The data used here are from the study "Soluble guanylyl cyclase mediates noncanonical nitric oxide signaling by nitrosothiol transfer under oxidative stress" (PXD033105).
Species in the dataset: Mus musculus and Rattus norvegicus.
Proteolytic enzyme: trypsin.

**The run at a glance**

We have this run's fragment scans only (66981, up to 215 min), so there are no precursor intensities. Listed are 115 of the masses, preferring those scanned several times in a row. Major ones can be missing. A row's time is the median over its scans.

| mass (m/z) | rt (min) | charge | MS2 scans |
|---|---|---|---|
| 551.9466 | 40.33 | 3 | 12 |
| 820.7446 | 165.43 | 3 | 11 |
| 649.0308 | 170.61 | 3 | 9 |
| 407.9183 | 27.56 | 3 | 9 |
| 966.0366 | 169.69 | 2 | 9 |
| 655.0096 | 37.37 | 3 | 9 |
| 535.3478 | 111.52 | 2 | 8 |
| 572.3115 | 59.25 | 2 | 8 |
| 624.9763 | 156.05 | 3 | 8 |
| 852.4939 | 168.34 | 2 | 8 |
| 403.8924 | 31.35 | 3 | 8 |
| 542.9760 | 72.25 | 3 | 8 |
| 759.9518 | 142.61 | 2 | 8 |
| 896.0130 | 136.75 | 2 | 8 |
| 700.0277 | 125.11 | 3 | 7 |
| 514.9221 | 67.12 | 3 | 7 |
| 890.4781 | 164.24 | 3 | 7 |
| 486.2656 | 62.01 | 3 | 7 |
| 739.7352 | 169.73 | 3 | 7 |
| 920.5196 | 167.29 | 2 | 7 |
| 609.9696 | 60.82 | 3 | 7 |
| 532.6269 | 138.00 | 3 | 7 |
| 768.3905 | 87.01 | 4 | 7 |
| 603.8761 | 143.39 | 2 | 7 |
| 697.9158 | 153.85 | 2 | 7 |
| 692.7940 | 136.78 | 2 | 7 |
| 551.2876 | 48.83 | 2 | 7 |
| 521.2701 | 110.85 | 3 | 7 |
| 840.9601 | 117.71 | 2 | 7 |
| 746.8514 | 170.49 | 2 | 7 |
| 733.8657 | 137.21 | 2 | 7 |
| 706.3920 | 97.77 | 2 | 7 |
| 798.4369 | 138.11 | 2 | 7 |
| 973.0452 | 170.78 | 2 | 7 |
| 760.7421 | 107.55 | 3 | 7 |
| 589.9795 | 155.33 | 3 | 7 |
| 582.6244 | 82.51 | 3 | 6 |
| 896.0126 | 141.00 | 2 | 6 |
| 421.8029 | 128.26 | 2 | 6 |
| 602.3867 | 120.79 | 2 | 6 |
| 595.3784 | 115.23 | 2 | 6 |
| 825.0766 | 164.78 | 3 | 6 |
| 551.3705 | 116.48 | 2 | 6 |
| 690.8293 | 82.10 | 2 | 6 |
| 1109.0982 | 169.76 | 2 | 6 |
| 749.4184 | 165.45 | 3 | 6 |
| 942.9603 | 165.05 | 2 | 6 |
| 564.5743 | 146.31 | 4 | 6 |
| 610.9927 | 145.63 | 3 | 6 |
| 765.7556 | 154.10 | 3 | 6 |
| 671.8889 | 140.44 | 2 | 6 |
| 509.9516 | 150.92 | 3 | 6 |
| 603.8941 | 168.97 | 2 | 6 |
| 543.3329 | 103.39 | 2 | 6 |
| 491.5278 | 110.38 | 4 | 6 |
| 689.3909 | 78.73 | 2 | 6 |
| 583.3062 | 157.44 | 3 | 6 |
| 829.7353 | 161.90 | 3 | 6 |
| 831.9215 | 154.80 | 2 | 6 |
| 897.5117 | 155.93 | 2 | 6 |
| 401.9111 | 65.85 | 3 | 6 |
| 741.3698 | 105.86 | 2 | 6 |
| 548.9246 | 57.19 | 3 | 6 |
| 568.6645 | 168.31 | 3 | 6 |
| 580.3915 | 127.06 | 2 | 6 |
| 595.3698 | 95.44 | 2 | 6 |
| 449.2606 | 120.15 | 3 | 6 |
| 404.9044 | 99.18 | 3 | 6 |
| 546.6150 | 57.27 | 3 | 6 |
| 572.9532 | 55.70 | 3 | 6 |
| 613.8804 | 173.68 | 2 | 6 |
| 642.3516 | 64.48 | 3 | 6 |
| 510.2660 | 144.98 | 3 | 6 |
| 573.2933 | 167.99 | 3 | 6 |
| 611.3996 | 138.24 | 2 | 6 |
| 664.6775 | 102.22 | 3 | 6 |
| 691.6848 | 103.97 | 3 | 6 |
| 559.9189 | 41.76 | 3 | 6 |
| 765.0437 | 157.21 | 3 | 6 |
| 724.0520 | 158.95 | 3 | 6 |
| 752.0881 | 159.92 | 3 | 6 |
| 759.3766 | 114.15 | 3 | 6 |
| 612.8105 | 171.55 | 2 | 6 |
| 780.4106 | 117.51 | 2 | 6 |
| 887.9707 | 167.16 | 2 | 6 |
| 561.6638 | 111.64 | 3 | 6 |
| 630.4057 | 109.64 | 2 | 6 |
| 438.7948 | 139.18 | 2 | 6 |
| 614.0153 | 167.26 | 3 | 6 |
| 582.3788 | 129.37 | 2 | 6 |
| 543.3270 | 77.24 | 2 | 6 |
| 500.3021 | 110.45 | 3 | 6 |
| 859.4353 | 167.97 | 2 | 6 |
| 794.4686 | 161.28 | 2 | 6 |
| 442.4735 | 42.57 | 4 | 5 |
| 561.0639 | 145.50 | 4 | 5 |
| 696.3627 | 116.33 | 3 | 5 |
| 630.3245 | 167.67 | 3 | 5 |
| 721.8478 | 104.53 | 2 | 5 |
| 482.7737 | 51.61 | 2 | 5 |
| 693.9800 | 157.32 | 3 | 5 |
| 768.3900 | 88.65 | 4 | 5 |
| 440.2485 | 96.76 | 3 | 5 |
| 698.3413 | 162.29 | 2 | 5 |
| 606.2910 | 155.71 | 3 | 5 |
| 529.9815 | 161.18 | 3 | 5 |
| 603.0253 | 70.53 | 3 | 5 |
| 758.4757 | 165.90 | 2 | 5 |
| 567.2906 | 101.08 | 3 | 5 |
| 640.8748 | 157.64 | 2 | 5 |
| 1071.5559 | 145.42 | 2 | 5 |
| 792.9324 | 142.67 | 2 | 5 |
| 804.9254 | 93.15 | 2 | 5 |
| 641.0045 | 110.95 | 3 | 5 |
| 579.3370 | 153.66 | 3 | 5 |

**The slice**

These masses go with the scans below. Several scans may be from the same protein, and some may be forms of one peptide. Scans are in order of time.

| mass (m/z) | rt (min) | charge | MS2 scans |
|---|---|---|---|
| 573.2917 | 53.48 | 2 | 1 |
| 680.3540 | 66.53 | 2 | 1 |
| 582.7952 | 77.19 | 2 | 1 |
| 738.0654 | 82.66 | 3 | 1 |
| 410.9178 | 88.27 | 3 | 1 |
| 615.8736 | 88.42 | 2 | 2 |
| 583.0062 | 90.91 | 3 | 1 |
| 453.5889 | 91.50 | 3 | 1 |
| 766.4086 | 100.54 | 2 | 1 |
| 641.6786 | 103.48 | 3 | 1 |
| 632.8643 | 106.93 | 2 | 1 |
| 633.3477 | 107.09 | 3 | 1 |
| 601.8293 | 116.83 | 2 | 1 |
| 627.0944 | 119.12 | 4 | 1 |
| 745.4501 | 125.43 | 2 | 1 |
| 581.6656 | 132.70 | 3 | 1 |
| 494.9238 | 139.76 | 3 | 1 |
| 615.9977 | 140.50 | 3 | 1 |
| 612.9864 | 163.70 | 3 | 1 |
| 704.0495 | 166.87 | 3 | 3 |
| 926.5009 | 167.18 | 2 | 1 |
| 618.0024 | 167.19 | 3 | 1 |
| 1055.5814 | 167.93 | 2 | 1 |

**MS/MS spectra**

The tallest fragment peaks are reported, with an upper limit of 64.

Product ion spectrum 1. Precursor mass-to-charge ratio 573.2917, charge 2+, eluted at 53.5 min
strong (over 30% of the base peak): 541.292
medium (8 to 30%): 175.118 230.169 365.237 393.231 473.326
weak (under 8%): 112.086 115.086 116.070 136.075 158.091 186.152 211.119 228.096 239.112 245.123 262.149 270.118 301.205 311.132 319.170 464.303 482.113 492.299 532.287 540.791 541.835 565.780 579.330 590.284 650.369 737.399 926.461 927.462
Labelled peaks: imm R-NH3 at 112.086, imm Y at 136.075, y1-NH3 at 158.091, y1 at 175.118, tag ion at 230.169, y2-NH3 at 245.123, y2 at 262.149, a1 at 365.237, b1 at 393.231, a2 at 464.303, b2 at 492.299, parent-CH4SO^2+ at 541.292, b3 at 579.330, y6-CH4SO at 590.284, b4 at 650.369, b5 at 737.399
Call: (tmt)-YVSASM(ox)SR
Match confidence: very high
Runners-up: none close
Protein: Xin actin-binding repeat-containing protein 2 (Xirp2, Q71LX6, Rattus norvegicus)

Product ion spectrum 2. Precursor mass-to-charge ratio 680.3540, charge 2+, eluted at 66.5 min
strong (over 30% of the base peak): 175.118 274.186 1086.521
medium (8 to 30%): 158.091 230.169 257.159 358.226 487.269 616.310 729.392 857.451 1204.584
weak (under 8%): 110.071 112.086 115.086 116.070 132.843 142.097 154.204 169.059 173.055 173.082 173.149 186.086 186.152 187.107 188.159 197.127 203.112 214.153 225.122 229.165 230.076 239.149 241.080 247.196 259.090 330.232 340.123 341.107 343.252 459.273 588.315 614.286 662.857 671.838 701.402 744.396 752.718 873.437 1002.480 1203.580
Labelled peaks: imm R-NH3 at 112.086, y1-NH3 at 158.091, internal GD at 173.055, y1 at 175.118, internal QG at 186.086, internal GGD at 230.076, tag ion at 230.169, internal EE-H2O at 241.080, y2-NH3 at 257.159, internal EE at 259.090, y2 at 274.186, a1 at 330.232, b1 at 358.226, a2 at 459.273, b2 at 487.269, a3 at 588.315, y6-NH3 at 614.286, b3 at 616.310, parent-NH3^2+ at 671.838, a4 at 701.402, b4 at 729.392, y7 at 744.396, b5 at 857.451, y8 at 873.437, y9 at 1002.480, b8 at 1086.521
Call: (tmt)-QEEIQGGDVR
Match confidence: very high
Runners-up: none close
Protein: Xin actin-binding repeat-containing protein 2 (Xirp2, Q71LX6, Rattus norvegicus)

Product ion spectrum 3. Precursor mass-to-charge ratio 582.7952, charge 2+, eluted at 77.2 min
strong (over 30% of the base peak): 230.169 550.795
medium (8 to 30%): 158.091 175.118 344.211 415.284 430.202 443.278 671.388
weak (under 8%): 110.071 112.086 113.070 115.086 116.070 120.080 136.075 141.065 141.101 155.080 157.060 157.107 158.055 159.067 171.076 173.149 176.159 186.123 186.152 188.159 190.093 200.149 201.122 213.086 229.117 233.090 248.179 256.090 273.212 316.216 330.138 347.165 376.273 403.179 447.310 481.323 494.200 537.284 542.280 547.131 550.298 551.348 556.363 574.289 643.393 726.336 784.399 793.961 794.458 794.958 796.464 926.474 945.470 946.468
Labelled peaks: imm R-NH3 at 112.086, y1-H2O at 157.107, y1-NH3 at 158.091, y1 at 175.118, tag ion at 230.169, a1 at 316.216, y3-NH3 at 330.138, b1 at 344.211, y3 at 347.165, a2 at 415.284, y4-CH4SO at 430.202, b2 at 443.278, y4 at 494.200, parent-CH4SO^2+ at 550.795, b3 at 556.363, a4 at 643.393, b4 at 671.388, b7-CH4SO at 926.474
Call: (tmt)-NVLDM(ox)GDR
Match confidence: very high
Runners-up: none close
Protein: Xin actin-binding repeat-containing protein 2 (Xirp2, Q71LX6, Rattus norvegicus)

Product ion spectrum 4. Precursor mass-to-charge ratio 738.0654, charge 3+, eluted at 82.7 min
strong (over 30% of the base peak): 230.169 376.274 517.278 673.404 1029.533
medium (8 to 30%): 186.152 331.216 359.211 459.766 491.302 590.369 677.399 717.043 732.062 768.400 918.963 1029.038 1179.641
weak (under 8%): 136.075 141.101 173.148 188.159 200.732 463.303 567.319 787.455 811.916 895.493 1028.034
Labelled peaks: tag ion at 230.169, a1 at 331.216, b1 at 359.211, y1 at 376.274, b4^2+ at 459.766, y2 at 491.302, b5^2+ at 517.278, y3 at 590.369, y4 at 677.399, parent-H2O^3+ at 732.062, b10^2+ at 768.400, y5-H2O at 787.455, b11^2+ at 811.916, b13^2+ at 918.963, y9 at 1179.641
Call: (tmt)-ESK(tmt)DDVSSTQSVDK(tmt)
Match confidence: very high
Runners-up: none close
Protein: Xin actin-binding repeat-containing protein 2 (Xirp2, Q71LX6, Rattus norvegicus)

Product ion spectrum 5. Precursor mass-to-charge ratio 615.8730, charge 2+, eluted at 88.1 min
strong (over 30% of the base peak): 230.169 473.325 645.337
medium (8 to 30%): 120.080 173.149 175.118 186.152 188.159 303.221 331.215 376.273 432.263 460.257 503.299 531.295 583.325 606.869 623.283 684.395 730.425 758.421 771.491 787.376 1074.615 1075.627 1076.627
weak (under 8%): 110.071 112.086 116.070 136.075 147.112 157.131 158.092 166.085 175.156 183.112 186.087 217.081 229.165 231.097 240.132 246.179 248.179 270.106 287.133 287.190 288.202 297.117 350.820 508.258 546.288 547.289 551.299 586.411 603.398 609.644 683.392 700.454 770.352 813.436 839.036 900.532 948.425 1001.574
Labelled peaks: tag ion at 230.169, a1 at 303.221, b1 at 331.215, y1 at 376.273, a2 at 432.263, b2 at 460.257, y2 at 473.325, a3 at 503.299, b3 at 531.295, y3 at 586.411, parent-H2O^2+ at 606.869, b4 at 645.337, y4 at 700.454, a5 at 730.425, b5 at 758.421, y5 at 771.491, y6 at 900.532
Call: (tmt)-TEANLPK(tmt)
Match confidence: very high
Runners-up: none close
Protein: Xin actin-binding repeat-containing protein 2 (Xirp2, Q71LX6, Rattus norvegicus)

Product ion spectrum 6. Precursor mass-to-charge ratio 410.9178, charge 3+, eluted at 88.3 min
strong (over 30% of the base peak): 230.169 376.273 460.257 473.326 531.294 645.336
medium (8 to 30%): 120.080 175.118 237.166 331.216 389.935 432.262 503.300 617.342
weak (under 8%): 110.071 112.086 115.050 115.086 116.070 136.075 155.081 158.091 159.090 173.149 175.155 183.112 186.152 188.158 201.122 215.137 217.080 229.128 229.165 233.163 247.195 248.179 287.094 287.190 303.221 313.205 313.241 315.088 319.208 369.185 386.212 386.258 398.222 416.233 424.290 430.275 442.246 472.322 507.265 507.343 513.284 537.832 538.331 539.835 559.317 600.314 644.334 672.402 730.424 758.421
Same neutral mass as scan 5, at another charge and at about the same time. Recurring here: that scan's b1, b2, b3, b4, b5, y1 and y2.
Labelled peaks: tag ion at 230.169, y2^2+ at 237.166, a1 at 303.221, b1 at 331.216, y1 at 376.273, a2 at 432.262, b2-H2O at 442.246, b2 at 460.257, y2 at 473.326, a3 at 503.300, b3-H2O at 513.284, b3 at 531.294, a4 at 617.342, b4 at 645.336, a5 at 730.424, b5 at 758.421
Call: (tmt)-TEANLPK(tmt)
Match confidence: very high
Runners-up: none close
Protein: Xin actin-binding repeat-containing protein 2 (Xirp2, Q71LX6, Rattus norvegicus)

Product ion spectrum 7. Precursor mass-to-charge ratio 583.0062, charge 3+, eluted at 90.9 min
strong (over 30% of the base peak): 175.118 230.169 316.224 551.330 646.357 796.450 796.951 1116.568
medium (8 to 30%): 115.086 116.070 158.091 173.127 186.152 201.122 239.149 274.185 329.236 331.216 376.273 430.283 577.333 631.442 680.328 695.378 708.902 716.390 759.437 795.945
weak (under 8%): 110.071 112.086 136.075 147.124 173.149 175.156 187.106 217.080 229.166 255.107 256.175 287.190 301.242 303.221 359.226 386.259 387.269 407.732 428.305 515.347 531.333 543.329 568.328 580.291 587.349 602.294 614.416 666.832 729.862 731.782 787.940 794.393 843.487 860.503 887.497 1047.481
Labelled peaks: imm R-NH3 at 112.086, internal VT-CO at 173.127, internal VT at 201.122, internal TD at 217.080, tag ion at 230.169, internal VR at 256.175, a1 at 303.221, y3^2+ at 316.224, b1 at 331.216, y1 at 376.273, b2 at 430.283, y2-NH3 at 515.347, b3 at 531.333, y8^2+ at 551.330, parent-NH3^3+ at 577.333, y3-NH3 at 614.416, y3 at 631.442, b4 at 646.357, y11^2+ at 708.902, b5 at 759.437, y6-NH3 at 843.487, y6 at 860.503, b6 at 887.497, b9 at 1116.568
Call: (tmt)-TVTDIQGGDVRK(tmt)
Match confidence: very high
Runners-up: none close
Protein: Xin actin-binding repeat-containing protein 2 (Xirp2, Q71LX6, Rattus norvegicus)
Probable second peptide in the scan: (tmt)-VVDRDSEEAEVIR/3 at m/z 582.64, with y1 at 175.118, y3 at 387.269, b2 at 428.305, b3 at 543.329, y5 at 587.349, y6 at 716.390

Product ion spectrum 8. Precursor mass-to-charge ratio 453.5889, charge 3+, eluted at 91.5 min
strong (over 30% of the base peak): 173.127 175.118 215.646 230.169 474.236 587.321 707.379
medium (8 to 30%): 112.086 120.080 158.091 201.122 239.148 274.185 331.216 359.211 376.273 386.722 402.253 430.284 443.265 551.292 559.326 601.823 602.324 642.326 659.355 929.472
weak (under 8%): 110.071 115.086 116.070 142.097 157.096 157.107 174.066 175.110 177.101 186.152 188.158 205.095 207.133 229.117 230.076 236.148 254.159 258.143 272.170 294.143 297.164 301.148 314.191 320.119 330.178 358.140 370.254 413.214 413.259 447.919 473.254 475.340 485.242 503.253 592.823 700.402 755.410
Labelled peaks: imm R-NH3 at 112.086, y1-H2O at 157.107, y1-NH3 at 158.091, y1 at 175.118, internal DI-CO at 201.122, y3-NH3^2+ at 207.133, y3^2+ at 215.646, internal DI at 229.117, internal GGD at 230.076, tag ion at 230.169, y2-NH3 at 314.191, y6^2+ at 330.178, y2 at 331.216, b1 at 359.211, y7^2+ at 386.722, y3-NH3 at 413.259, y3 at 430.284, y8^2+ at 443.265, b2 at 474.236, a3 at 559.326, b3 at 587.321, b9^2+ at 592.823, y6-NH3 at 642.326, y6 at 659.355, b4 at 700.402, y7-NH3 at 755.410, b7 at 929.472
Call: (tmt)-EDILGGDVRR
Match confidence: very high
Runners-up: none close
Protein: Xin actin-binding repeat-containing protein 2 (Xirp2, Q71LX6, Rattus norvegicus)

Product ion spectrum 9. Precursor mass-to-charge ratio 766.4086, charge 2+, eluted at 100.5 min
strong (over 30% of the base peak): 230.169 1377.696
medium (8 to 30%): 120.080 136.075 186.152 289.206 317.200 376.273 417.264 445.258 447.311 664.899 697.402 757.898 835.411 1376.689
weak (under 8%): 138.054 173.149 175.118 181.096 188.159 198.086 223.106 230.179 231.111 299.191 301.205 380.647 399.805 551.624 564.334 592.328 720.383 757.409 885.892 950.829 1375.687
Labelled peaks: imm F at 120.080, imm Y at 136.075, tag ion at 230.169, a1 at 289.206, b1 at 317.200, y1 at 376.273, a2 at 417.264, b2 at 445.258, y2 at 447.311, a3 at 564.334, b3 at 592.328, y4 at 697.402, b4 at 720.383, parent-H2O^2+ at 757.409, parent-NH3^2+ at 757.898, b5 at 835.411
Call: (tmt)-SQFQDSYAK(tmt)
Match confidence: very high
Runners-up: none close
Protein: Xin actin-binding repeat-containing protein 2 (Xirp2, Q71LX6, Rattus norvegicus)

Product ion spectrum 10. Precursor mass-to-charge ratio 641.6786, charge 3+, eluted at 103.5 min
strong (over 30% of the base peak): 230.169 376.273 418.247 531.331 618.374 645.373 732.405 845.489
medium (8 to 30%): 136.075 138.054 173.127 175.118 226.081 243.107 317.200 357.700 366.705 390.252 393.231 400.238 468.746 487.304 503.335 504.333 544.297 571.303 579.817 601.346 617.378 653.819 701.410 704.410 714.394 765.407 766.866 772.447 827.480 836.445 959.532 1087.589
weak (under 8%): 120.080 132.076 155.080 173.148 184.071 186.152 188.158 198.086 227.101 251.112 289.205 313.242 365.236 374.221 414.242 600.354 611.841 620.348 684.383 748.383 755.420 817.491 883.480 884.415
Labelled peaks: tag ion at 230.169, internal NQ at 243.107, a1 at 289.205, b1 at 317.200, y1 at 376.273, a2 at 390.252, b2-H2O at 400.238, b2 at 418.247, y2-NH3 at 487.304, a3 at 503.335, y2 at 504.333, b3 at 531.331, y3-NH3 at 601.346, a4 at 617.378, y3 at 618.374, parent-CH4SO^3+ at 620.348, b4 at 645.373, y4-CH4SO at 701.410, a5 at 704.410, b5-H2O at 714.394, b5 at 732.405, y4-NH3 at 748.383, y4 at 765.407, y5-CH4SO at 772.447, a6 at 817.491, b6-H2O at 827.480, y5 at 836.445, b6 at 845.489, b7 at 959.532, b8 at 1087.589
Call: (tmt)-STLNSLNQAM(ox)NQK(tmt)
Match confidence: very high
Runners-up: none close
Protein: Xin actin-binding repeat-containing protein 2 (Xirp2, Q71LX6, Rattus norvegicus)

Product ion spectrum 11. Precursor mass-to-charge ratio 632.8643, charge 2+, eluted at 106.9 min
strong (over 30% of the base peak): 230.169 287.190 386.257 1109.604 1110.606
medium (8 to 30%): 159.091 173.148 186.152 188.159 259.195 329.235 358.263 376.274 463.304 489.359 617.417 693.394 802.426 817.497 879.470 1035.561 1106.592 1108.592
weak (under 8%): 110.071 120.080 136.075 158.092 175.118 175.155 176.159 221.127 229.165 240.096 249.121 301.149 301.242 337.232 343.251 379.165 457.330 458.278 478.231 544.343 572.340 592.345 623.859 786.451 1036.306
Labelled peaks: imm W at 159.091, tag ion at 230.169, a1 at 259.195, b1 at 287.190, a2 at 358.263, y1 at 376.274, b2 at 386.257, y2 at 463.304, a3 at 544.343, b3 at 572.340, y3 at 592.345, parent-H2O^2+ at 623.859, y4 at 693.394, b5 at 802.426, y5 at 879.470
Call: (tmt)-GVWTESK(tmt)
Match confidence: very high
Runners-up: none close
Protein: Xin actin-binding repeat-containing protein 2 (Xirp2, Q71LX6, Rattus norvegicus)

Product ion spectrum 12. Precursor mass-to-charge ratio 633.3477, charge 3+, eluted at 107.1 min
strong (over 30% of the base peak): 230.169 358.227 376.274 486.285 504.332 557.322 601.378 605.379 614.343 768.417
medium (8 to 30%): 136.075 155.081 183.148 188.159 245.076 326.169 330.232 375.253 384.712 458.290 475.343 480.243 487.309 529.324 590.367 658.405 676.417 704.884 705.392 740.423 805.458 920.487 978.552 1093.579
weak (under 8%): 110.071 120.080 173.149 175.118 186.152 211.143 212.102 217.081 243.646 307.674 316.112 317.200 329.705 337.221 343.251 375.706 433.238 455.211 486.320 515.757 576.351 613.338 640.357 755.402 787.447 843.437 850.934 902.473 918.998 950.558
Labelled peaks: internal GP at 155.081, internal PL-CO at 183.148, internal PL at 211.143, internal GPG at 212.102, internal DE-CO at 217.081, tag ion at 230.169, internal DE at 245.076, internal DEA at 316.112, internal PLD at 326.169, y4-H2O^2+ at 329.705, a1 at 330.232, b1 at 358.227, y1 at 376.274, internal PLDE at 455.211, a2 at 458.290, internal PGPLD at 480.243, b2 at 486.285, y2-H2O at 486.320, y2-NH3 at 487.309, y2 at 504.332, a3 at 529.324, b3 at 557.322, y3 at 605.379, b4 at 614.343, y4-H2O at 658.405, y4 at 676.417, a6 at 740.423, b6 at 768.417, y5-H2O at 787.447, y5 at 805.458, y6-H2O at 902.473, y6 at 920.487, a8 at 950.558, b8 at 978.552, b9 at 1093.579
Call: (tmt)-QQAGPGPLDEATQK(tmt)
Match confidence: very high
Runners-up: none close
Protein: Xin actin-binding repeat-containing protein 2 (Xirp2, Q71LX6, Rattus norvegicus)

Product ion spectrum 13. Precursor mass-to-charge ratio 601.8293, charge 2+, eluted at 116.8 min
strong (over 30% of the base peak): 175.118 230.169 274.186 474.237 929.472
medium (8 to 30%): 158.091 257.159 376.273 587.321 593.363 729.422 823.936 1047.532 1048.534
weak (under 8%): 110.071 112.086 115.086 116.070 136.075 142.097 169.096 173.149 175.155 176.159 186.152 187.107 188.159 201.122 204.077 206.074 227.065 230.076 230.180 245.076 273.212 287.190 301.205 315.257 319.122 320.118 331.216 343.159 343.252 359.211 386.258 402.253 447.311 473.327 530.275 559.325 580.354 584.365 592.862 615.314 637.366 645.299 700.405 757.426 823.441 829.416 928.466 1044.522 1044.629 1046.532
Against scan 8, the neutral mass is about 156.10 Da lighter. Recurring here: scan 8's b1, b2, b3, b4, b7 and y1. Moved by the same mass: scan 8's y3 to 274.186 (y2 here).
Labelled peaks: imm R-NH3 at 112.086, y1-NH3 at 158.091, y1 at 175.118, internal GGD at 230.076, tag ion at 230.169, y2-NH3 at 257.159, y2 at 274.186, a1 at 331.216, internal LGGD at 343.159, b1 at 359.211, b2 at 474.237, a3 at 559.325, b3 at 587.321, b4 at 700.405, y7 at 729.422, b5 at 757.426, b7 at 929.472
Call: (tmt)-EDILGGDVR
Match confidence: very high
Runners-up: none close
Protein: Xin actin-binding repeat-containing protein 2 (Xirp2, Q71LX6, Rattus norvegicus)

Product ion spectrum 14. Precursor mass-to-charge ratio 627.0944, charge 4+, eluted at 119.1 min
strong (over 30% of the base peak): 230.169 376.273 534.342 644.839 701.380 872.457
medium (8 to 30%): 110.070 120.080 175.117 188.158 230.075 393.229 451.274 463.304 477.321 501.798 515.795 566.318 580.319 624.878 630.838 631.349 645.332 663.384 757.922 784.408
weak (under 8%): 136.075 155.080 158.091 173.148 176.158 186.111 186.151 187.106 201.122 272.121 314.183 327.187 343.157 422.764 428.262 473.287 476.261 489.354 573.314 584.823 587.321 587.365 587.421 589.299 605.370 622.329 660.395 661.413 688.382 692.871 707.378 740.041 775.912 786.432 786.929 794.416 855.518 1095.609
Labelled peaks: internal GGD at 230.075, tag ion at 230.169, internal GDV at 272.121, internal IGGD at 343.157, y1 at 376.273, b3^2+ at 422.764, b4^2+ at 451.274, y2 at 477.321, b5^2+ at 515.795, y3 at 534.342, b6^2+ at 580.319, b1 at 587.421, b7^2+ at 644.839, y4 at 663.384, b8-NH3^2+ at 692.871, b8^2+ at 701.380, b9^2+ at 757.922, b10^2+ at 786.432, b10^2+ M+1 at 786.929, b12^2+ at 872.457
Call: (tmt)-K(tmt)QEGEEEIIGGDVEGTK(tmt)
Match confidence: very high
Runners-up: none close
Protein: Xin actin-binding repeat-containing protein 2 (Xirp2, Q71LX6, Rattus norvegicus)

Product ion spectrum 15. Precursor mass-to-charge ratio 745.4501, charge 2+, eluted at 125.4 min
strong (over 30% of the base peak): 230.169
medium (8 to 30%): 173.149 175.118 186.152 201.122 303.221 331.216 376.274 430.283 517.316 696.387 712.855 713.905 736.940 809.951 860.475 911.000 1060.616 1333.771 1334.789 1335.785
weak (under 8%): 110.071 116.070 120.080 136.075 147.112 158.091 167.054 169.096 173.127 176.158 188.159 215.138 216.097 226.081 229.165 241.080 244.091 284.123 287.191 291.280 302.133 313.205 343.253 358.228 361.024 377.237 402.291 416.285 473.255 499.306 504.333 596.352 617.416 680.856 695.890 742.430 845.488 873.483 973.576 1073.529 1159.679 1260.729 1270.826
Labelled peaks: tag ion at 230.169, a1 at 303.221, b1 at 331.216, y1 at 376.274, a2 at 402.291, b2 at 430.283, b3-H2O at 499.306, y2 at 504.333, b3 at 517.316, y3 at 617.416, parent-NH3^2+ at 736.940, a6 at 845.488, b6 at 873.483, y6 at 973.576, y7 at 1060.616, y8 at 1159.679
Call: (tmt)-TVSINEIQK(tmt)
Match confidence: very high
Runners-up: none close
Protein: Xin actin-binding repeat-containing protein 2 (Xirp2, Q71LX6, Rattus norvegicus)

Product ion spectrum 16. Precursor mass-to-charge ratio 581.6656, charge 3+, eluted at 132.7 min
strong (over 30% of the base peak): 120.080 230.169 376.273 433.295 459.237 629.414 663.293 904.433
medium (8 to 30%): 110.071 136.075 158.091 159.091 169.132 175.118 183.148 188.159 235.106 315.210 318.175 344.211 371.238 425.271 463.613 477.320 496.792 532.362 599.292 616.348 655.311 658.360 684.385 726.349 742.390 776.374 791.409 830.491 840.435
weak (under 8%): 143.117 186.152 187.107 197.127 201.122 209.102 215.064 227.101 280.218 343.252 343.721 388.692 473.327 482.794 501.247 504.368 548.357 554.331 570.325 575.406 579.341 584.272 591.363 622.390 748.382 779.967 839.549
Labelled peaks: tag ion at 230.169, y4^2+ at 315.210, b1 at 344.211, y1 at 376.273, y2 at 433.295, b2 at 459.237, y3 at 532.362, b4-CH4SO at 599.292, y4 at 629.414, b4 at 663.293, a5 at 748.382, b5 at 776.374, y6 at 839.549, b6-CH4SO at 840.435, b6 at 904.433
Call: (tmt)-NDM(ox)GLQPLPVGK(tmt)
Match confidence: very high
Runners-up: none close
Protein: Xin actin-binding repeat-containing protein 2 (Xirp2, Q71LX6, Rattus norvegicus)

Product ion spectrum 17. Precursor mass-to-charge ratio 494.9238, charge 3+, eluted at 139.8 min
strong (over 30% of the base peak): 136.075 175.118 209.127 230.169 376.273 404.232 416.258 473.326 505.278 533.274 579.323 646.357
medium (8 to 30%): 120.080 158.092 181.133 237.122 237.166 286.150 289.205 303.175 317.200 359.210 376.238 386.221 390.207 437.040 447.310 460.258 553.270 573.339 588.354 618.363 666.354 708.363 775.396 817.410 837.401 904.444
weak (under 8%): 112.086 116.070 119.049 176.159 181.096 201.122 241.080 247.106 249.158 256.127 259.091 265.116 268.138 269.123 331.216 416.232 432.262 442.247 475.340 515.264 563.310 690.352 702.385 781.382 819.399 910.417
Labelled peaks: imm R-NH3 at 112.086, imm Y at 136.075, y1-NH3 at 158.092, y1 at 175.118, tag ion at 230.169, y2-NH3 at 286.150, y2 at 303.175, a1 at 331.216, b1 at 359.210, y3 at 390.207, a2 at 432.262, b2-H2O at 442.247, b2 at 460.258, y4 at 553.270, b3 at 573.339, y5 at 666.354, b4 at 702.385, y6 at 781.382, b5 at 817.410, y7 at 910.417
Call: (tmt)-ETLEDLYSQR
Match confidence: very high
Runners-up: none close
Protein: Xin actin-binding repeat-containing protein 2 (Xirp2, Q71LX6, Rattus norvegicus)

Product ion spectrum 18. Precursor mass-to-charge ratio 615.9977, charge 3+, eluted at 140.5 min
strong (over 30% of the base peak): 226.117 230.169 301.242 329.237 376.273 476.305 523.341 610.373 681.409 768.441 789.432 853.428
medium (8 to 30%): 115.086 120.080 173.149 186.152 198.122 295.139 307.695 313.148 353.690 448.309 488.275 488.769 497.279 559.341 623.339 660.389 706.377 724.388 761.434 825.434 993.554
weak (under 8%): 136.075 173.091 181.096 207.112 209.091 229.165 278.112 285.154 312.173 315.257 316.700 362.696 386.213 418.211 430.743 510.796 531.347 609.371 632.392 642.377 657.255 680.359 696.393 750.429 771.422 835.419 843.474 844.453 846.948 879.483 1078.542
Labelled peaks: imm F at 120.080, internal PQ-CO at 198.122, internal PQ at 226.117, tag ion at 230.169, internal PQS-H2O at 295.139, a1 at 301.242, internal PQS at 313.148, b1 at 329.237, y1 at 376.273, a2 at 448.309, b2 at 476.305, y7-H2O^2+ at 488.275, y7-NH3^2+ at 488.769, y7^2+ at 497.279, y2 at 523.341, b3-CH4SO at 559.341, y3 at 610.373, b3 at 623.339, b4-CH4SO at 660.389, y4 at 681.409, a4 at 696.393, b4-H2O at 706.377, b4 at 724.388, y5-H2O at 750.429, y5 at 768.441, b5-CH4SO at 789.432, a5 at 825.434, b5-H2O at 835.419, b5 at 853.428, y7 at 993.554, b7 at 1078.542
Call: (tmt)-VFM(ox)TEPQSASFK(tmt)
Match confidence: very high
Runners-up: none close
Protein: Xin actin-binding repeat-containing protein 2 (Xirp2, Q71LX6, Rattus norvegicus)

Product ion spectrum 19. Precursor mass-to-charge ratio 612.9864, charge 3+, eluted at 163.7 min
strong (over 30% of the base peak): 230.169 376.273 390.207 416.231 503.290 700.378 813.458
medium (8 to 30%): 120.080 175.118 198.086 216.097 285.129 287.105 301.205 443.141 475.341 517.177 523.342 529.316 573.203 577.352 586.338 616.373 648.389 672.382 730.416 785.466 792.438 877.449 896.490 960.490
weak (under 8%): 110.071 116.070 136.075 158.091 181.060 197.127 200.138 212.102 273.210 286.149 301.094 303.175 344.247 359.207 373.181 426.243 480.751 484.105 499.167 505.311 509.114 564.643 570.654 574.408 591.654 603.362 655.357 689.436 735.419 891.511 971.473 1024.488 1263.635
Labelled peaks: y1-NH3 at 158.091, y1 at 175.118, internal SQ-H2O at 198.086, internal SQ at 216.097, tag ion at 230.169, a1 at 273.210, y2-NH3 at 286.149, b1 at 301.205, y2 at 303.175, y3-NH3 at 373.181, y3 at 390.207, b2 at 416.231, y4 at 503.290, b3 at 529.316, b4 at 586.338, parent-CH4SO^3+ at 591.654, y5 at 616.373, a5 at 672.382, b5 at 700.378, y6 at 730.416, a6 at 785.466, b6 at 813.458, y7 at 877.449, b7 at 960.490, y8 at 1024.488
Call: (tmt)-ADLGNIM(ox)M(ox)NLLSQR
Match confidence: very high
Runners-up: none close
Protein: Xin actin-binding repeat-containing protein 2 (Xirp2, Q71LX6, Rattus norvegicus)

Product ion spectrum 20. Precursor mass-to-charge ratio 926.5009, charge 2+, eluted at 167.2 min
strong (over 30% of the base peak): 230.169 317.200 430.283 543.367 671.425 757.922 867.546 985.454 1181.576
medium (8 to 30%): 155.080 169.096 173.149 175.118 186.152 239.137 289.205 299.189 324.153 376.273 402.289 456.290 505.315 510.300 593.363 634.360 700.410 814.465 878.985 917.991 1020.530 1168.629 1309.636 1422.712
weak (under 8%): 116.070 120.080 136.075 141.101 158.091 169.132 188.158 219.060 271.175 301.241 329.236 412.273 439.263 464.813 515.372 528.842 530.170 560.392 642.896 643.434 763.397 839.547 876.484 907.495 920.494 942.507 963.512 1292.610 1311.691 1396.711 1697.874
Labelled peaks: internal PA-CO at 141.101, internal PG at 155.080, y1-NH3 at 158.091, internal PA at 169.096, y1 at 175.118, tag ion at 230.169, y2-NH3 at 271.175, a1 at 289.205, b1 at 317.200, a2 at 402.289, b2-H2O at 412.273, b2 at 430.283, y4-NH3 at 439.263, y4 at 456.290, a3 at 515.372, internal PGPC(mmts)E at 530.170, b3 at 543.367, a4 at 643.434, b4 at 671.425, a6 at 839.547, b6 at 867.546, parent-NH3^2+ at 917.991, y9 at 985.454, y11 at 1181.576, y12-NH3 at 1292.610, y12 at 1309.636, b11 at 1396.711, y13 at 1422.712
Call: (tmt)-SLLQPVPGPC(mmts)EPAIR
Match confidence: very high
Runners-up: none close
Protein: Xin actin-binding repeat-containing protein 2 (Xirp2, Q71LX6, Rattus norvegicus)

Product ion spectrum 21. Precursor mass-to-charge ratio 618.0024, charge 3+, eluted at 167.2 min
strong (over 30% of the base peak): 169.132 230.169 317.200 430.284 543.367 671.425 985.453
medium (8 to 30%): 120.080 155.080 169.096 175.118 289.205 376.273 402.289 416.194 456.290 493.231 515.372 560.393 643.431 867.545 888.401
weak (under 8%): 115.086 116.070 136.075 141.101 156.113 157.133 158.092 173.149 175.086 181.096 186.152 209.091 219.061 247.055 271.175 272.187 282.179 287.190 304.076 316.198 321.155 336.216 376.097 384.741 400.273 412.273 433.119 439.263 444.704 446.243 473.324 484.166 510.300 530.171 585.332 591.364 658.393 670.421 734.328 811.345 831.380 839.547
Same neutral mass as scan 20, in a different charge state and at about the same time. Recurring here: that scan's b1, b2, b3, b4, b6, y1, y4 and y9.
Labelled peaks: internal PA-CO at 141.101, internal PG at 155.080, y1-NH3 at 158.092, internal PA at 169.096, y1 at 175.118, internal PC(mmts)-CO at 219.061, tag ion at 230.169, internal PC(mmts) at 247.055, y2-NH3 at 271.175, internal PAI at 282.179, a1 at 289.205, internal GPC(mmts) at 304.076, b1 at 317.200, internal PC(mmts)E at 376.097, a2 at 402.289, b2-H2O at 412.273, y7^2+ at 416.194, b2 at 430.284, internal GPC(mmts)E at 433.119, y4-NH3 at 439.263, y8^2+ at 444.704, y4 at 456.290, y9^2+ at 493.231, a3 at 515.372, internal PGPC(mmts)E at 530.171, b3 at 543.367, y5 at 585.332, a4 at 643.431, b4 at 671.425, y6 at 734.328, y7 at 831.380, a6 at 839.547, b6 at 867.545, y8 at 888.401, y9 at 985.453
Call: (tmt)-SLLQPVPGPC(mmts)EPAIR
Match confidence: very high
Runners-up: none close
Protein: Xin actin-binding repeat-containing protein 2 (Xirp2, Q71LX6, Rattus norvegicus)

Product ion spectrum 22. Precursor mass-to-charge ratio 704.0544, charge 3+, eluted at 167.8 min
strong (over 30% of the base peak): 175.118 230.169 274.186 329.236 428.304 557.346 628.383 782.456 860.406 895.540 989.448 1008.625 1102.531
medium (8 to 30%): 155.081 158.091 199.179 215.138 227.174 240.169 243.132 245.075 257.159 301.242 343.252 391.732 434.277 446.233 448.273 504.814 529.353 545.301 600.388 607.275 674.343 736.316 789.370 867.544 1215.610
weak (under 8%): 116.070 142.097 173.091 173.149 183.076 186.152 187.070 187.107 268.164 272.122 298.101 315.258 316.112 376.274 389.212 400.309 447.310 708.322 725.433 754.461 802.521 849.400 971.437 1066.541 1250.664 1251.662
Labelled peaks: internal PG at 155.081, y1-NH3 at 158.091, y1 at 175.118, internal AD at 187.070, internal II-CO at 199.179, internal IE-CO at 215.138, internal II at 227.174, tag ion at 230.169, internal IE at 243.132, internal DE at 245.075, y2-NH3 at 257.159, internal PGI at 268.164, internal VGD at 272.122, y2 at 274.186, internal EAD-H2O at 298.101, a1 at 301.242, internal EAD at 316.112, b1 at 329.236, y3 at 389.212, a2 at 400.309, b2 at 428.304, y4 at 446.233, a3 at 529.353, y5 at 545.301, b3 at 557.346, a4 at 600.388, b4 at 628.383, y6 at 674.343, b5 at 725.433, a6 at 754.461, b6 at 782.456, y7 at 789.370, y8 at 860.406, a7 at 867.544, b7 at 895.540, y9-H2O at 971.437, y9 at 989.448, b8 at 1008.625, y10 at 1102.531, y11 at 1215.610
Call: (tmt)-VVEAPGIIIEADEVGDVR
Match confidence: very high
Runners-up: none close
Protein: Xin actin-binding repeat-containing protein 2 (Xirp2, Q71LX6, Rattus norvegicus)

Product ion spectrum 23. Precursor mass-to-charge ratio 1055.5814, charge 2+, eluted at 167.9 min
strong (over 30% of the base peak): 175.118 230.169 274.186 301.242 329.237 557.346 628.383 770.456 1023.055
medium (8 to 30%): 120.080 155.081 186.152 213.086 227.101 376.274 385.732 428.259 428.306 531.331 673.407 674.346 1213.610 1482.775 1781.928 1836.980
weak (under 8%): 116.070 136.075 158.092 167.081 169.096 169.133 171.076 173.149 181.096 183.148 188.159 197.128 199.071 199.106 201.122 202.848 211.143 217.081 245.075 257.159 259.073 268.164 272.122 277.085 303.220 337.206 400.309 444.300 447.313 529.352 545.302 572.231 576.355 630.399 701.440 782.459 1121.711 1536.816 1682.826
The same neutral mass as scan 22, in a different charge state and at about the same time. Shared peaks include that scan's b2, b3, b4, b6, y1, y2, y5 and y6.
Labelled peaks: internal PG at 155.081, y1-NH3 at 158.092, internal AP at 169.096, y1 at 175.118, internal DE-CO at 217.081, tag ion at 230.169, internal DE at 245.075, y2-NH3 at 257.159, internal PGI at 268.164, internal VGD at 272.122, y2 at 274.186, a1 at 301.242, b1 at 329.237, a2 at 400.309, b2 at 428.306, a3 at 529.352, y5 at 545.302, b3 at 557.346, b4 at 628.383, y6 at 674.346, b6 at 782.459, b9 at 1121.711, y14 at 1482.775, y17 at 1781.928, b16 at 1836.980
Call: (tmt)-VVEAPGIIIEADEVGDVR
Match confidence: very high
Runners-up: none close
Protein: Xin actin-binding repeat-containing protein 2 (Xirp2, Q71LX6, Rattus norvegicus)

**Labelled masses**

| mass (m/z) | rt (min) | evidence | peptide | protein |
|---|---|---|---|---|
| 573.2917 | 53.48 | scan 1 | (tmt)-YVSASM(ox)SR | Xirp2 |
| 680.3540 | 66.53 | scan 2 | (tmt)-QEEIQGGDVR | Xirp2 |
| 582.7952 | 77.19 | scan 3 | (tmt)-NVLDM(ox)GDR | Xirp2 |
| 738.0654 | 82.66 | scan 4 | (tmt)-ESK(tmt)DDVSSTQSVDK(tmt) | Xirp2 |
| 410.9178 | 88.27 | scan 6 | (tmt)-TEANLPK(tmt) | Xirp2 |
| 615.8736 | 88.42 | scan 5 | (tmt)-TEANLPK(tmt) | Xirp2 |
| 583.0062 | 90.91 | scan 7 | (tmt)-TVTDIQGGDVRK(tmt) | Xirp2 |
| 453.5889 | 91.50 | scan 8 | (tmt)-EDILGGDVRR | Xirp2 |
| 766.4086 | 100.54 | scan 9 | (tmt)-SQFQDSYAK(tmt) | Xirp2 |
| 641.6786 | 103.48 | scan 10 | (tmt)-STLNSLNQAM(ox)NQK(tmt) | Xirp2 |
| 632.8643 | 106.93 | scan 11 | (tmt)-GVWTESK(tmt) | Xirp2 |
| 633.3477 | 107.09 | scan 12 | (tmt)-QQAGPGPLDEATQK(tmt) | Xirp2 |
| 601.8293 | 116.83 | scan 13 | (tmt)-EDILGGDVR | Xirp2 |
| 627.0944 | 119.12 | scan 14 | (tmt)-K(tmt)QEGEEEIIGGDVEGTK(tmt) | Xirp2 |
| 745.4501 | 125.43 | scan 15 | (tmt)-TVSINEIQK(tmt) | Xirp2 |
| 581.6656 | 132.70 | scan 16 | (tmt)-NDM(ox)GLQPLPVGK(tmt) | Xirp2 |
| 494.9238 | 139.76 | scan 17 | (tmt)-ETLEDLYSQR | Xirp2 |
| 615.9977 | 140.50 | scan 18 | (tmt)-VFM(ox)TEPQSASFK(tmt) | Xirp2 |
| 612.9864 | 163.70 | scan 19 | (tmt)-ADLGNIM(ox)M(ox)NLLSQR | Xirp2 |
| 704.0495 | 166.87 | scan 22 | (tmt)-VVEAPGIIIEADEVGDVR | Xirp2 |
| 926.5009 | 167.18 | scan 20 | (tmt)-SLLQPVPGPC(mmts)EPAIR | Xirp2 |
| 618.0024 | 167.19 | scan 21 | (tmt)-SLLQPVPGPC(mmts)EPAIR | Xirp2 |
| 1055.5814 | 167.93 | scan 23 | (tmt)-VVEAPGIIIEADEVGDVR | Xirp2 |

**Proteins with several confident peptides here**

- Scans 1, 2, 3, 4, 5, 6, 7, 8, 9, 10, 11, 12, 13, 14, 15, 16, 17, 18, 19, 20, 21, 22 and 23: 20 peptides of Xin actin-binding repeat-containing protein 2 (Xirp2, Q71LX6, Rattus norvegicus). These scans cover residues 924-933, 1033-1044, 1208-1216, 1323-1350, 1372-1385, 1475-1484, 1542-1558, 1588-1599, 1612-1624, 1739-1767, 1778-1784, 1820-1827, 1829-1835, 1847-1854, 1868-1881, 1900-1908 and 1968-1979 of its 3302 residues.